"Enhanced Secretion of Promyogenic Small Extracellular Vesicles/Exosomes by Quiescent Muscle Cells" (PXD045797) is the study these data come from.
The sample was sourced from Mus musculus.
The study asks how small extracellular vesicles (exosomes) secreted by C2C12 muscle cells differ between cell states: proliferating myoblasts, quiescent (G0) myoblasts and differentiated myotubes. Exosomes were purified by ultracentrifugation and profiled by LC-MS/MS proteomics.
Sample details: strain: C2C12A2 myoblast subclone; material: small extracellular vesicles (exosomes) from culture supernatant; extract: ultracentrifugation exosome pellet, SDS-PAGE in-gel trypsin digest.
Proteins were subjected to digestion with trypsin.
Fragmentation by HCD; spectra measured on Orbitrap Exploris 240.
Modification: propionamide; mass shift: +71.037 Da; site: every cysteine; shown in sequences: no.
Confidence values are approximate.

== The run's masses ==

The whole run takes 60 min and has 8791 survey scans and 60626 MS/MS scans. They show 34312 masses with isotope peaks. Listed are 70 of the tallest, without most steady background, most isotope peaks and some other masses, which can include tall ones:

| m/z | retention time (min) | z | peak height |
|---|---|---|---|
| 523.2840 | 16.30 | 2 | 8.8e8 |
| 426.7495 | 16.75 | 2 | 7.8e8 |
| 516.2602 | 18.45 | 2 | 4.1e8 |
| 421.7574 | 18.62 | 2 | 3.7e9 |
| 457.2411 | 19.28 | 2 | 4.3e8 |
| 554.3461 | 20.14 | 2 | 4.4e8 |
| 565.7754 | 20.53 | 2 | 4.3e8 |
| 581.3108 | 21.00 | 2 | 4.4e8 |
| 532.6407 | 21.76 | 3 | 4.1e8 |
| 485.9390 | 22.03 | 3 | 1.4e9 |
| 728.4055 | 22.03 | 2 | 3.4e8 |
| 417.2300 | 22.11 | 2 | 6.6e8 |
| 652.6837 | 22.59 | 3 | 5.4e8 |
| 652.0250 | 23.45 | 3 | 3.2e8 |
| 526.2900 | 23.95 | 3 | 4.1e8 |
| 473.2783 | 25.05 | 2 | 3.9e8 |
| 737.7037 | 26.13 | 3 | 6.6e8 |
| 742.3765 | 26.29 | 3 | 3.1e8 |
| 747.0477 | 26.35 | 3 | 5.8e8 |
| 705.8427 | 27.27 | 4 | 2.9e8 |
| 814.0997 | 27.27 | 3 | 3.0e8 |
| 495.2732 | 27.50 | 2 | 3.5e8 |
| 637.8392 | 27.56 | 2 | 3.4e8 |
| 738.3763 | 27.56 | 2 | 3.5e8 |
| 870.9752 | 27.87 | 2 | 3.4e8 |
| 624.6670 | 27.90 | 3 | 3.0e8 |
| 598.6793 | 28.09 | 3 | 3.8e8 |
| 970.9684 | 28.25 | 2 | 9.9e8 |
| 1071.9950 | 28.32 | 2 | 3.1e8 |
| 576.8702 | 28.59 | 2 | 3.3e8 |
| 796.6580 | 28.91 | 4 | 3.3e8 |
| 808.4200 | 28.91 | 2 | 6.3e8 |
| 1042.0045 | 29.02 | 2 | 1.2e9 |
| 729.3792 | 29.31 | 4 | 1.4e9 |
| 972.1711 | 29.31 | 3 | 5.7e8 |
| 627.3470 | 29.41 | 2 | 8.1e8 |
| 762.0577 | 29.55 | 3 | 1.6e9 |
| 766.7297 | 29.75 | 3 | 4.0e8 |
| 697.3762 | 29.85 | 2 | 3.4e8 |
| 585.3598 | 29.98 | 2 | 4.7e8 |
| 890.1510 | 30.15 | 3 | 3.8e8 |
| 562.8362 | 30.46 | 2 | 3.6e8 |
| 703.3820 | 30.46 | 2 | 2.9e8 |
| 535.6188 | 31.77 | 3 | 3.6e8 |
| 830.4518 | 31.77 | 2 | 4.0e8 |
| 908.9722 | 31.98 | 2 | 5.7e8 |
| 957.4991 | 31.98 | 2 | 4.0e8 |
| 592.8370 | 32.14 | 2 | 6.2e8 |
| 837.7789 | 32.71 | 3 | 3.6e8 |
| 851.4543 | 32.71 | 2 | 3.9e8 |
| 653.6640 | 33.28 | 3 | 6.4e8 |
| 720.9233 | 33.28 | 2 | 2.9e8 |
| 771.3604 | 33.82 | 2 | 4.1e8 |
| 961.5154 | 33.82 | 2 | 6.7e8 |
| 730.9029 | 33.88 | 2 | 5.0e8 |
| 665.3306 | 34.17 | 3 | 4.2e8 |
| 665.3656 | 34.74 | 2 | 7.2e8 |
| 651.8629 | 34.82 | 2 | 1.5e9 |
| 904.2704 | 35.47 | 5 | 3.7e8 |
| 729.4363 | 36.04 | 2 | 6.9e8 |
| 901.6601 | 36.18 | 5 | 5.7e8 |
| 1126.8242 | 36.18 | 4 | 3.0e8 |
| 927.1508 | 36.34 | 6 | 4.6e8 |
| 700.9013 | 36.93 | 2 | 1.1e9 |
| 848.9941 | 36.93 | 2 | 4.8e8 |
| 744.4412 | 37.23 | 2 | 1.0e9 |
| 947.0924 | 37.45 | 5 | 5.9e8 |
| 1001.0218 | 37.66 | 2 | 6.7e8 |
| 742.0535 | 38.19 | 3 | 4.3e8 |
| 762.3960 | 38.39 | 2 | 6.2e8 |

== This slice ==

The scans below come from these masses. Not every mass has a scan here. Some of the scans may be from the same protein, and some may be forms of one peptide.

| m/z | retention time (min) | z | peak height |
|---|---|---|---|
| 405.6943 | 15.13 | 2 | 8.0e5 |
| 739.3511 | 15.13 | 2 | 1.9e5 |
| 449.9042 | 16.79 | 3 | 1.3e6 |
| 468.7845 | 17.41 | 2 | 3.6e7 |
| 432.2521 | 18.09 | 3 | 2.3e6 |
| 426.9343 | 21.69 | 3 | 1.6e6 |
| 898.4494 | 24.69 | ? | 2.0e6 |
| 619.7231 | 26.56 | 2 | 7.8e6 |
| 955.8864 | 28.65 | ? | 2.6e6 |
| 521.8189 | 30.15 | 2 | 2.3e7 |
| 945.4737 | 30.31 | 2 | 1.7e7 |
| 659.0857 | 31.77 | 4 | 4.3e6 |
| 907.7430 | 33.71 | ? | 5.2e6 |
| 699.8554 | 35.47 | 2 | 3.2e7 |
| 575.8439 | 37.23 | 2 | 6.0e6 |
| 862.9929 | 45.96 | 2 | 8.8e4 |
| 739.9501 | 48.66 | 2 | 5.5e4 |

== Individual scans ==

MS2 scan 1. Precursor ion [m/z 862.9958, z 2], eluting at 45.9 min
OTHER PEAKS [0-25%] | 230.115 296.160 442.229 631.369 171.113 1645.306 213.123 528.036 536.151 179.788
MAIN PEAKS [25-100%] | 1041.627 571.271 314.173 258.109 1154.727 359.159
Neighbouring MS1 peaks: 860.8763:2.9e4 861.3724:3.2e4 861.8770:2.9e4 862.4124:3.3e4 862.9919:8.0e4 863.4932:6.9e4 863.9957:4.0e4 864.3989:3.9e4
Match: [Formyl]-AITQELPSLLGSIGLGK (toss-up)
Interpreted peaks:
| m/z | ion |
|---|---|
| 171.113 | internal LG |
| 213.123 | b2 |
| 230.115 | internal TQ |
| 258.109 | internal QE |
| 296.160 | b3-18 |
| 314.173 | b3 |
| 359.159 | internal TQE |
| 442.229 | b4 |
| 571.271 | b5 |
| 631.369 | y7 |
| 1041.627 | y11 |
| 1154.727 | y12 |

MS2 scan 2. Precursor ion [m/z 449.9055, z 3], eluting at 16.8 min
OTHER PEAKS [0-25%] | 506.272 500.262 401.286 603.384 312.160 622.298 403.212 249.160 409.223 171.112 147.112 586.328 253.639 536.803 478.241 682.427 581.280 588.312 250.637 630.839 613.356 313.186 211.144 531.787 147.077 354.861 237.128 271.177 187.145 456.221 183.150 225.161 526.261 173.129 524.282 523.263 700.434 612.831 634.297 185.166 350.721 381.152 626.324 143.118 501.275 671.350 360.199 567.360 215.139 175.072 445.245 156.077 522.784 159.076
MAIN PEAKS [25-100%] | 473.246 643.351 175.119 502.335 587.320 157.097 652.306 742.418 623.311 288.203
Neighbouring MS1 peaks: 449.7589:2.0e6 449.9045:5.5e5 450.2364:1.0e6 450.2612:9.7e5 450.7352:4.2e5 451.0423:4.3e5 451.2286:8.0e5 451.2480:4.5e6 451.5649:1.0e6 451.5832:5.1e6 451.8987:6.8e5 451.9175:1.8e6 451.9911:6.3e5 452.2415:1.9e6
Match: SSTARPELPAYR (near certain)
Interpreted peaks:
| m/z | ion |
|---|---|
| 147.077 | a2 |
| 175.072 | b2 |
| 175.119 | y1 |
| 253.639 | y4^2+ |
| 409.223 | y3 |
| 501.275 | y8^2+ |
| 506.272 | y4 |
| 536.803 | y9^2+ |
| 587.320 | y10^2+ |
| 630.839 | y11^2+ |

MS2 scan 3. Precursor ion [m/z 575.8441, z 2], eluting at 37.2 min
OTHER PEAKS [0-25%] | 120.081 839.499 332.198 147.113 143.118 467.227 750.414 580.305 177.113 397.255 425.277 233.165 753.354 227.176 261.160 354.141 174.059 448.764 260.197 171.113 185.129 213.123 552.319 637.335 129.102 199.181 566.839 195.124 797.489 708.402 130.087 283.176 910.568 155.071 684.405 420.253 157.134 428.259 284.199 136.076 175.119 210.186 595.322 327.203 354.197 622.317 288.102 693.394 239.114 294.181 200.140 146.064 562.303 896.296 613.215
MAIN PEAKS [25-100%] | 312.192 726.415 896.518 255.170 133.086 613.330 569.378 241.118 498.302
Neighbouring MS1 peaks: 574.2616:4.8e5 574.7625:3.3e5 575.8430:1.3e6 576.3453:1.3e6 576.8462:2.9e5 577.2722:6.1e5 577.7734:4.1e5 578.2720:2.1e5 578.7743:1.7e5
Match: [Formyl]-ILGLLDTHLK (very likely)
Interpreted peaks:
| m/z | ion |
|---|---|
| 129.102 | y1-18 |
| 130.087 | y1-17 |
| 143.118 | internal LG-28 |
| 147.113 | y1 |
| 171.113 | internal LG |
| 227.176 | a2 |
| 239.114 | internal TH |
| 255.170 | b2 |
| 260.197 | y2 |
| 284.199 | a3 |
| 294.181 | b3-18 |
| 312.192 | b3 |
| 354.141 | internal DTH |
| 397.255 | y3 |
| 420.253 | y7^2+ |
| 425.277 | b4 |
| 448.764 | y8^2+ |
| 467.227 | internal LDTH |
| 498.302 | y4 |
| 566.839 | p-18^2+ |
| 595.322 | y5-18 |
| 613.330 | y5 |
| 708.402 | y6-18 |
| 726.415 | y6 |
| 839.499 | y7 |
| 896.518 | y8 |

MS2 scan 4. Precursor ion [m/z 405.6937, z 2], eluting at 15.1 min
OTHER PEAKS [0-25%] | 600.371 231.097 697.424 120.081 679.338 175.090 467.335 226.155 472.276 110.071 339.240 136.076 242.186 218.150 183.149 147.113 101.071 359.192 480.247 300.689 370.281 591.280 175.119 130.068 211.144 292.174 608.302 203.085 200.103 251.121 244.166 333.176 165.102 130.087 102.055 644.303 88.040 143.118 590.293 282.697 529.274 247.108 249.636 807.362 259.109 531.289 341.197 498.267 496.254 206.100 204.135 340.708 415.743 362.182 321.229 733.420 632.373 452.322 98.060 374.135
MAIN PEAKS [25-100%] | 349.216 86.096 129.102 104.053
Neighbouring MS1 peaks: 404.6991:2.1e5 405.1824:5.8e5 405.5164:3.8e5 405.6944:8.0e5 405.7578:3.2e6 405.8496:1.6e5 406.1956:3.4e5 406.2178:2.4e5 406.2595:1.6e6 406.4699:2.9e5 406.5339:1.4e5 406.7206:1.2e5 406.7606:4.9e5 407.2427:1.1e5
Match: MAQFDAK (near certain)
Interpreted peaks:
| m/z | ion |
|---|---|
| 88.040 | immonium D |
| 101.071 | immonium Q |
| 104.053 | immonium M |
| 120.081 | immonium F |
| 129.102 | y1-18 |
| 130.087 | y1-17 |
| 147.113 | y1 |
| 175.090 | a2 |
| 203.085 | b2 |
| 218.150 | y2 |
| 333.176 | y3 |
| 480.247 | y4 |
| 590.293 | y5-18 |
| 591.280 | y5-17 |
| 608.302 | y5 |
| 679.338 | y6 |

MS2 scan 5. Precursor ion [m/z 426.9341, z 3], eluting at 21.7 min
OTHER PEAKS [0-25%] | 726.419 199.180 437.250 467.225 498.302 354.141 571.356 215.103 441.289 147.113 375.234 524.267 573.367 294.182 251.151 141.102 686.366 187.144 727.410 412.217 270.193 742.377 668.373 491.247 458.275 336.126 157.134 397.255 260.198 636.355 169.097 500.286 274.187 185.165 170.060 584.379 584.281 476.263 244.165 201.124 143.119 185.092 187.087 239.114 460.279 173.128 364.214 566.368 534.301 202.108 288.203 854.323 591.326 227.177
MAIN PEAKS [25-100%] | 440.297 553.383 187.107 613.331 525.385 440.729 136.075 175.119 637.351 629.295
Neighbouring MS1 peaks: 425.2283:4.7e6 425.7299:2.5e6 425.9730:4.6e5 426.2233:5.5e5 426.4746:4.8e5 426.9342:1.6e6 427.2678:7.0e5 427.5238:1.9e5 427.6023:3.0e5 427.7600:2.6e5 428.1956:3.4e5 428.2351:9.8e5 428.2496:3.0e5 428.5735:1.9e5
Compared with scan 3, the neutral mass is about 128.11 Da heavier. The peaks in common include scan 3's y1, y2, y3, y4, y5 and y6. Shifted by that mass: that scan's b3 to 440.297 (b4 here), b4 to 553.383 (b5 here).
Match: RILGLLDTHLK (near certain)
Interpreted peaks:
| m/z | ion |
|---|---|
| 147.113 | y1 |
| 260.198 | y2 |
| 270.193 | b2 |
| 354.141 | internal DTH |
| 397.255 | y3 |
| 440.297 | b4 |
| 467.225 | internal LDTH |
| 498.302 | y4 |
| 525.385 | a5 |
| 553.383 | b5 |
| 613.331 | y5 |
| 726.419 | y6 |

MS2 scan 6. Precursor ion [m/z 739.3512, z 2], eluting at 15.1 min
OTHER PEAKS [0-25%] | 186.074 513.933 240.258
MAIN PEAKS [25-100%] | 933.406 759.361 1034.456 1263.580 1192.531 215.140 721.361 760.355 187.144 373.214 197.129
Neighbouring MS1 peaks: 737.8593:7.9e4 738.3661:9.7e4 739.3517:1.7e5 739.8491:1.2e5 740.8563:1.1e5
Match: ITASATCGEEAPTR (very likely)
Interpreted peaks:
| m/z | ion |
|---|---|
| 187.144 | a2 |
| 197.129 | b2-18 |
| 215.140 | b2 |
| 373.214 | b4 |
| 759.361 | y7 |
| 933.406 | y8 |
| 1034.456 | b10 |
| 1192.531 | y11 |
| 1263.580 | y12 |

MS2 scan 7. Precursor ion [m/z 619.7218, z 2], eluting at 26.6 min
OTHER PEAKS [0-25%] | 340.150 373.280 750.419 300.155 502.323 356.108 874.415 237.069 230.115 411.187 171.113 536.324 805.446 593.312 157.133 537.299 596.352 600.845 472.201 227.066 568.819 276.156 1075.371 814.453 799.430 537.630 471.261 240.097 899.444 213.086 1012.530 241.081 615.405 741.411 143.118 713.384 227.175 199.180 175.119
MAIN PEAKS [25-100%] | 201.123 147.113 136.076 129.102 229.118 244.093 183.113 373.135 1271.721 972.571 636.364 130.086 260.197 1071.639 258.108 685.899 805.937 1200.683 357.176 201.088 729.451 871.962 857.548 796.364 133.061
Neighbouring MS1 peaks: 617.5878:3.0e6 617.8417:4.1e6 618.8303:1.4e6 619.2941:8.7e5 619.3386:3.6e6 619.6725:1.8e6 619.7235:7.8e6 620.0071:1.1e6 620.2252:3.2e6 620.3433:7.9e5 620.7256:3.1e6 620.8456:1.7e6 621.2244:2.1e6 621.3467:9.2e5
Match: EAGVEMDDEED (long shot)
Interpreted peaks:
| m/z | ion |
|---|---|
| 201.088 | b2 |
| 230.115 | a3 |
| 240.097 | b3-18 |
| 258.108 | b3 |
| 357.176 | b4 |

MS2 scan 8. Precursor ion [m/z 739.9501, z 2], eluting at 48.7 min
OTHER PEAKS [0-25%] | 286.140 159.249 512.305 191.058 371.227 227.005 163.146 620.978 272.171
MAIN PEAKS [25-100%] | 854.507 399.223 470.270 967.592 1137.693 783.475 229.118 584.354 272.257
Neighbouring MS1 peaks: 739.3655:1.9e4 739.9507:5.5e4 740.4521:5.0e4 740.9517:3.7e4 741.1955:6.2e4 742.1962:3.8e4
Match: DLIGLIASLIPTPR (near certain)
Interpreted peaks:
| m/z | ion |
|---|---|
| 229.118 | b2 |
| 272.171 | y2 |
| 371.227 | a4 |
| 399.223 | b4 |
| 470.270 | y4 |
| 512.305 | b5 |
| 854.507 | y8 |
| 967.592 | y9 |
| 1137.693 | y11 |

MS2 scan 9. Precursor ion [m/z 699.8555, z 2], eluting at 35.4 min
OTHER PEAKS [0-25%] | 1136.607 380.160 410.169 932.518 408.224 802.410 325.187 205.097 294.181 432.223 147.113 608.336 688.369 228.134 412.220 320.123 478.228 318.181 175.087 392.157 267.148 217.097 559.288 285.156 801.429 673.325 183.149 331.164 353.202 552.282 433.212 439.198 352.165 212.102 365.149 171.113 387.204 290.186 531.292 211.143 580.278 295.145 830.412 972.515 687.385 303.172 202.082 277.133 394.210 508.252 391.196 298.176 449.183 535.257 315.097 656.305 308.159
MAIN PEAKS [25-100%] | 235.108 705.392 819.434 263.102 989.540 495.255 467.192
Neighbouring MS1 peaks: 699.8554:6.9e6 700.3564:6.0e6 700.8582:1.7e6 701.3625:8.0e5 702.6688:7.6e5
Match: DFFGINPISNFK (near certain)
Interpreted peaks:
| m/z | ion |
|---|---|
| 147.113 | y1 |
| 171.113 | internal GI |
| 183.149 | internal PI-28 |
| 202.082 | internal SN |
| 205.097 | internal FG |
| 211.143 | internal PI |
| 212.102 | internal NP |
| 228.134 | internal IN |
| 235.108 | a2 |
| 263.102 | b2 |
| 267.148 | internal FF-28 |
| 285.156 | internal GIN |
| 294.181 | y2 |
| 295.145 | internal FF |
| 298.176 | internal PIS |
| 318.181 | internal FGI |
| 325.187 | internal INP |
| 352.165 | internal FFG |
| 353.202 | y6^2+ |
| 391.196 | y3-17 |
| 392.157 | b3-18 |
| 408.224 | y3 |
| 410.169 | b3 |
| 412.220 | internal NPIS |
| 432.223 | internal FGIN |
| 439.198 | a4 |
| 449.183 | b4-18 |
| 467.192 | b4 |
| 478.228 | y4-17 |
| 495.255 | y4 |
| 552.282 | a5 |
| 559.288 | internal PISNF |
| 580.278 | b5 |
| 608.336 | y5 |
| 687.385 | y6-18 |
| 688.369 | y6-17 |
| 705.392 | y6 |
| 801.429 | y7-18 |
| 802.410 | y7-17 |
| 819.434 | y7 |
| 932.518 | y8 |
| 972.515 | y9-17 |
| 989.540 | y9 |
| 1136.607 | y10 |

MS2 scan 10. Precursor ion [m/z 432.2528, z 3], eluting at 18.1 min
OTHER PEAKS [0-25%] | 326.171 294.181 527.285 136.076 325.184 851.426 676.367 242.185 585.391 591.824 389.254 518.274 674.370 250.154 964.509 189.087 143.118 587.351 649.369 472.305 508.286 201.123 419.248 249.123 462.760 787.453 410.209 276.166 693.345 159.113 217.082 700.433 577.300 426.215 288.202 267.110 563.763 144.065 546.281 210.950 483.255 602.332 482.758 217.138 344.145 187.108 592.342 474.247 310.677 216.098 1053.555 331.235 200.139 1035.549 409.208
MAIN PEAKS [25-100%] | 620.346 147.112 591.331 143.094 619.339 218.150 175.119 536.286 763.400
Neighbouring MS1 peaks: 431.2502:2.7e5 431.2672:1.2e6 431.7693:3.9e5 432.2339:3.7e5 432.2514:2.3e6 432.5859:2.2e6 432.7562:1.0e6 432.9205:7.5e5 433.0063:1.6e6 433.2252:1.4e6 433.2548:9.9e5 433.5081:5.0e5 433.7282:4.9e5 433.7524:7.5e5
Match: LKTDHDLALLR (toss-up) / IKESHILEGLR (long shot)
Interpreted peaks, assuming the first:
| m/z | ion |
|---|---|
| 175.119 | y1 |
| 242.185 | b2 |
| 288.202 | y2 |
| 419.248 | y7^2+ |
| 518.274 | y9-18^2+ |
| 527.285 | y9^2+ |
| 577.300 | b5-18 |
| 591.331 | y10^2+ |
| 700.433 | y6 |
| 1035.549 | y9-18 |
| 1053.555 | y9 |

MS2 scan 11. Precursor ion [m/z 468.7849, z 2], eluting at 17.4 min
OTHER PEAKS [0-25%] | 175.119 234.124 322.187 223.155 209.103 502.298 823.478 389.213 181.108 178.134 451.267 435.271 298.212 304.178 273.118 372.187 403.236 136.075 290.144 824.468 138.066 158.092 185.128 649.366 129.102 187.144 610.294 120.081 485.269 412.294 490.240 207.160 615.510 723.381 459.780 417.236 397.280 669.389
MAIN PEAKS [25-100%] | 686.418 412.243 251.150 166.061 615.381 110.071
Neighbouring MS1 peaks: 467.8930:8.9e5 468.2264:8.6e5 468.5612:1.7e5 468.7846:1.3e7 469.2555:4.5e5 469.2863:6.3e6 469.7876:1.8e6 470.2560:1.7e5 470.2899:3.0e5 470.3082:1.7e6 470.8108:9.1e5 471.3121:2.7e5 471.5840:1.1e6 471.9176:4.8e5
Match: IHALLVDR (near certain)
Interpreted peaks:
| m/z | ion |
|---|---|
| 110.071 | immonium H |
| 158.092 | y1-17 |
| 175.119 | y1 |
| 181.108 | internal HA-28 |
| 185.128 | internal AL |
| 209.103 | internal HA |
| 223.155 | a2 |
| 251.150 | b2 |
| 273.118 | y2-17 |
| 290.144 | y2 |
| 298.212 | internal ALL |
| 304.178 | b3-18 |
| 322.187 | b3 |
| 372.187 | y3-17 |
| 389.213 | y3 |
| 397.280 | internal ALLV |
| 403.236 | y7-18^2+ |
| 412.243 | y7^2+ |
| 435.271 | b4 |
| 459.780 | p-18^2+ |
| 485.269 | y4-17 |
| 502.298 | y4 |
| 615.381 | y5 |
| 669.389 | y6-17 |
| 686.418 | y6 |
| 823.478 | y7 |

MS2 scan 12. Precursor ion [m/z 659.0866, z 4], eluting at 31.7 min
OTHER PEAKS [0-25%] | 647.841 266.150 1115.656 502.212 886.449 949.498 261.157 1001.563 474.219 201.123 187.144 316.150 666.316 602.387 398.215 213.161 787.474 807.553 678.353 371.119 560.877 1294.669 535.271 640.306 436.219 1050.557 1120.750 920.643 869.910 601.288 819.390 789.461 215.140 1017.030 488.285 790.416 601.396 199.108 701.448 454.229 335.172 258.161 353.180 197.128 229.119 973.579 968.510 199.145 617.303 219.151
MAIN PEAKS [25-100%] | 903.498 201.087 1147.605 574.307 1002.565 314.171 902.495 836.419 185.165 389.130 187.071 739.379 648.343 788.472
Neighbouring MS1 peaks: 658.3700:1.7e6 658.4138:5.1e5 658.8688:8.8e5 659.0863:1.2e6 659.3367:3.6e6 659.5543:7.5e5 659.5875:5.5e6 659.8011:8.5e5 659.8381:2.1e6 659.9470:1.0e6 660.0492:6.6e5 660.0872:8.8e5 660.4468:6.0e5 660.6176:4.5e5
Match: ADSDIVPPASTWVFPTLGIMHHNK (near certain)
Interpreted peaks:
| m/z | ion |
|---|---|
| 187.071 | b2 |
| 261.157 | y2 |
| 266.150 | internal PPA |
| 316.150 | internal SDI |
| 353.180 | internal PPAS |
| 371.119 | b4-18 |
| 389.130 | b4 |
| 398.215 | y3 |
| 454.229 | internal PPAST |
| 474.219 | a5 |
| 502.212 | b5 |
| 535.271 | y4 |
| 574.307 | y10^2+ |
| 601.288 | b6 |
| 640.306 | internal PPASTW |
| 647.841 | y11^2+ |
| 648.343 | y11^2+ iso1 |
| 666.316 | y5 |
| 678.353 | y18^3+ |
| 790.416 | y13^2+ |
| 819.390 | y7-17 |
| 836.419 | y7 |
| 949.498 | y8 |
| 968.510 | y17^2+ |
| 1017.030 | y18^2+ |
| 1050.557 | y9 |
| 1147.605 | y10 |
| 1294.669 | y11 |

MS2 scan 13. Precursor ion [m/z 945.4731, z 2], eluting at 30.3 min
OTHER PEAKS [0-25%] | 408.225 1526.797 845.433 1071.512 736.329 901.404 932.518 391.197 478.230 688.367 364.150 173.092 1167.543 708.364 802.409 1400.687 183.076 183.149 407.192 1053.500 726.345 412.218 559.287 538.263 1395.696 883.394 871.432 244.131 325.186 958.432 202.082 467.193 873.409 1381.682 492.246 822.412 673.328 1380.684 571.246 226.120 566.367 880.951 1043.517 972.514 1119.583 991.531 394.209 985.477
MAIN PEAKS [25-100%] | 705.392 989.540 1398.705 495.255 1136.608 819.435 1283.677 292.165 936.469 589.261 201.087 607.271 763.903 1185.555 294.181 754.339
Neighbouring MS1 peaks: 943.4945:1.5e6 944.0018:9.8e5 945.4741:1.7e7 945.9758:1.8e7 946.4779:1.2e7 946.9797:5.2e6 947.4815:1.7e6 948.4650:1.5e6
Compared with scan 9, the neutral mass is about 491.24 Da heavier. Recurring here: that scan's y2, y3, y4, y6, y7, y8, y9 and y10. Moved by the same mass: scan 9's b2 to 754.339 (b6 here), b3 to 901.404 (b7 here), b4 to 958.432 (b8 here), b5 to 1071.512 (b9 here).
Match: EAYKDFFGINPISNFK (near certain)
Interpreted peaks:
| m/z | ion |
|---|---|
| 173.092 | a2 |
| 183.076 | b2-18 |
| 201.087 | b2 |
| 202.082 | internal SN |
| 244.131 | internal KD |
| 292.165 | internal YK |
| 294.181 | y2 |
| 325.186 | internal INP |
| 364.150 | b3 |
| 391.197 | y3-17 |
| 407.192 | internal YKD |
| 408.225 | y3 |
| 412.218 | internal NPIS |
| 467.193 | internal DFFG |
| 478.230 | y4-17 |
| 492.246 | b4 |
| 495.255 | y4 |
| 538.263 | internal KDFF |
| 559.287 | internal PISNF |
| 589.261 | b5-18 |
| 607.271 | b5 |
| 688.367 | y6-17 |
| 705.392 | y6 |
| 726.345 | a6 |
| 736.329 | b6-18 |
| 754.339 | b6 |
| 763.903 | y13^2+ |
| 802.409 | y7-17 |
| 819.435 | y7 |
| 845.433 | y14^2+ |
| 873.409 | a7 |
| 880.951 | y15^2+ |
| 883.394 | b7-18 |
| 901.404 | b7 |
| 932.518 | y8 |
| 936.469 | p-18^2+ |
| 958.432 | b8 |
| 972.514 | y9-17 |
| 989.540 | y9 |
| 1043.517 | a9 |
| 1053.500 | b9-18 |
| 1071.512 | b9 |
| 1119.583 | y10-17 |
| 1136.608 | y10 |
| 1167.543 | b10-18 |
| 1185.555 | b10 |
| 1283.677 | y11 |
| 1380.684 | y12-18 |
| 1381.682 | y12-17 |
| 1395.696 | b12 |
| 1398.705 | y12 |
| 1526.797 | y13 |

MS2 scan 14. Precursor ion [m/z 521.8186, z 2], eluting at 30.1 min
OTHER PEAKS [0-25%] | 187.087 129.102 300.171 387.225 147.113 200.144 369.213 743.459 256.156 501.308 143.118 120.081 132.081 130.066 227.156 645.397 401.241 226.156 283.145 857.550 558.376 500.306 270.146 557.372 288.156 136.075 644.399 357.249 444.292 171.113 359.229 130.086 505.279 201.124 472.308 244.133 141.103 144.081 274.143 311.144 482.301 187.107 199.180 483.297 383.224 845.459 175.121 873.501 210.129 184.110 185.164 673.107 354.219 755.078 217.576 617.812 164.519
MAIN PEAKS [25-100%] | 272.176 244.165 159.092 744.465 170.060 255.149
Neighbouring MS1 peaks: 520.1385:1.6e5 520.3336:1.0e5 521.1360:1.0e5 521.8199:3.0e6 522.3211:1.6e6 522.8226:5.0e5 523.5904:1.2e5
Match: WIVSSLIPK (near certain)
Interpreted peaks:
| m/z | ion |
|---|---|
| 129.102 | y1-18 |
| 130.086 | y1-17 |
| 147.113 | y1 |
| 159.092 | immonium W |
| 187.107 | internal VS |
| 201.124 | internal SL |
| 226.156 | y2-18 |
| 227.156 | y4-17^2+ |
| 244.165 | y2 |
| 270.146 | internal SSL-18 |
| 272.176 | a2 |
| 288.156 | internal SSL |
| 300.171 | b2 |
| 357.249 | y3 |
| 387.225 | internal IVSS |
| 401.241 | internal SSLI |
| 644.399 | y6 |
| 743.459 | y7 |

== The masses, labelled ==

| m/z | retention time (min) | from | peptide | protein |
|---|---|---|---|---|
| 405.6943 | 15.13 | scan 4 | MAQFDAK | Eef1g |
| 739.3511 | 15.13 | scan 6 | ITASATCGEEAPTR | Lama5 |
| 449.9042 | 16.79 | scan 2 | SSTARPELPAYR | Lama5 |
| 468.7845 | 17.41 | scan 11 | IHALLVDR | Srl |
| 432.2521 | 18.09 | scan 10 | LKTDHDLALLR (uncertain) | - |
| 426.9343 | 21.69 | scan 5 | RILGLLDTHLK | Eef1g |
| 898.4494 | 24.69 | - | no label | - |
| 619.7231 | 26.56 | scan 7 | EAGVEMDDEED (only a guess) | Dars1, if the peptide is right |
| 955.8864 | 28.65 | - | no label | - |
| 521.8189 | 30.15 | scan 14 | WIVSSLIPK | - |
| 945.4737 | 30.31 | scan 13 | EAYKDFFGINPISNFK | Srl |
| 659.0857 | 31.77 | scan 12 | ADSDIVPPASTWVFPTLGIMHHNK | Eef1g |
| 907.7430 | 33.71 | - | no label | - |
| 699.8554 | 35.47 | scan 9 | DFFGINPISNFK | Srl |
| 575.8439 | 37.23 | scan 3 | [Formyl]-ILGLLDTHLK | Eef1g |
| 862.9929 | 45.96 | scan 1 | [Formyl]-AITQELPSLLGSIGLGK (only a guess) | Srl, if the peptide is right |
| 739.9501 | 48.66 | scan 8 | DLIGLIASLIPTPR | Tubg1 (or a close relative) |

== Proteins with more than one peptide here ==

- Scans 2 and 6: 2 peptides of Laminin subunit alpha-5 (Lama5, Q61001). These scans cover residues 63-76 and 3648-3659 of its 3718 residues.
- Scans 3, 4, 5 and 12: 4 peptides of Elongation factor 1-gamma (Eef1g, Q9D8N0). These scans cover residues 102-125, 137-147 and 213-219 of its 437 residues.
- Scans 9, 11 and 13: 3 peptides of Sarcalumenin (Srl, Q7TQ48). These scans cover residues 341-348 and 398-413 of its 472 residues. Scan 1 may belong here too.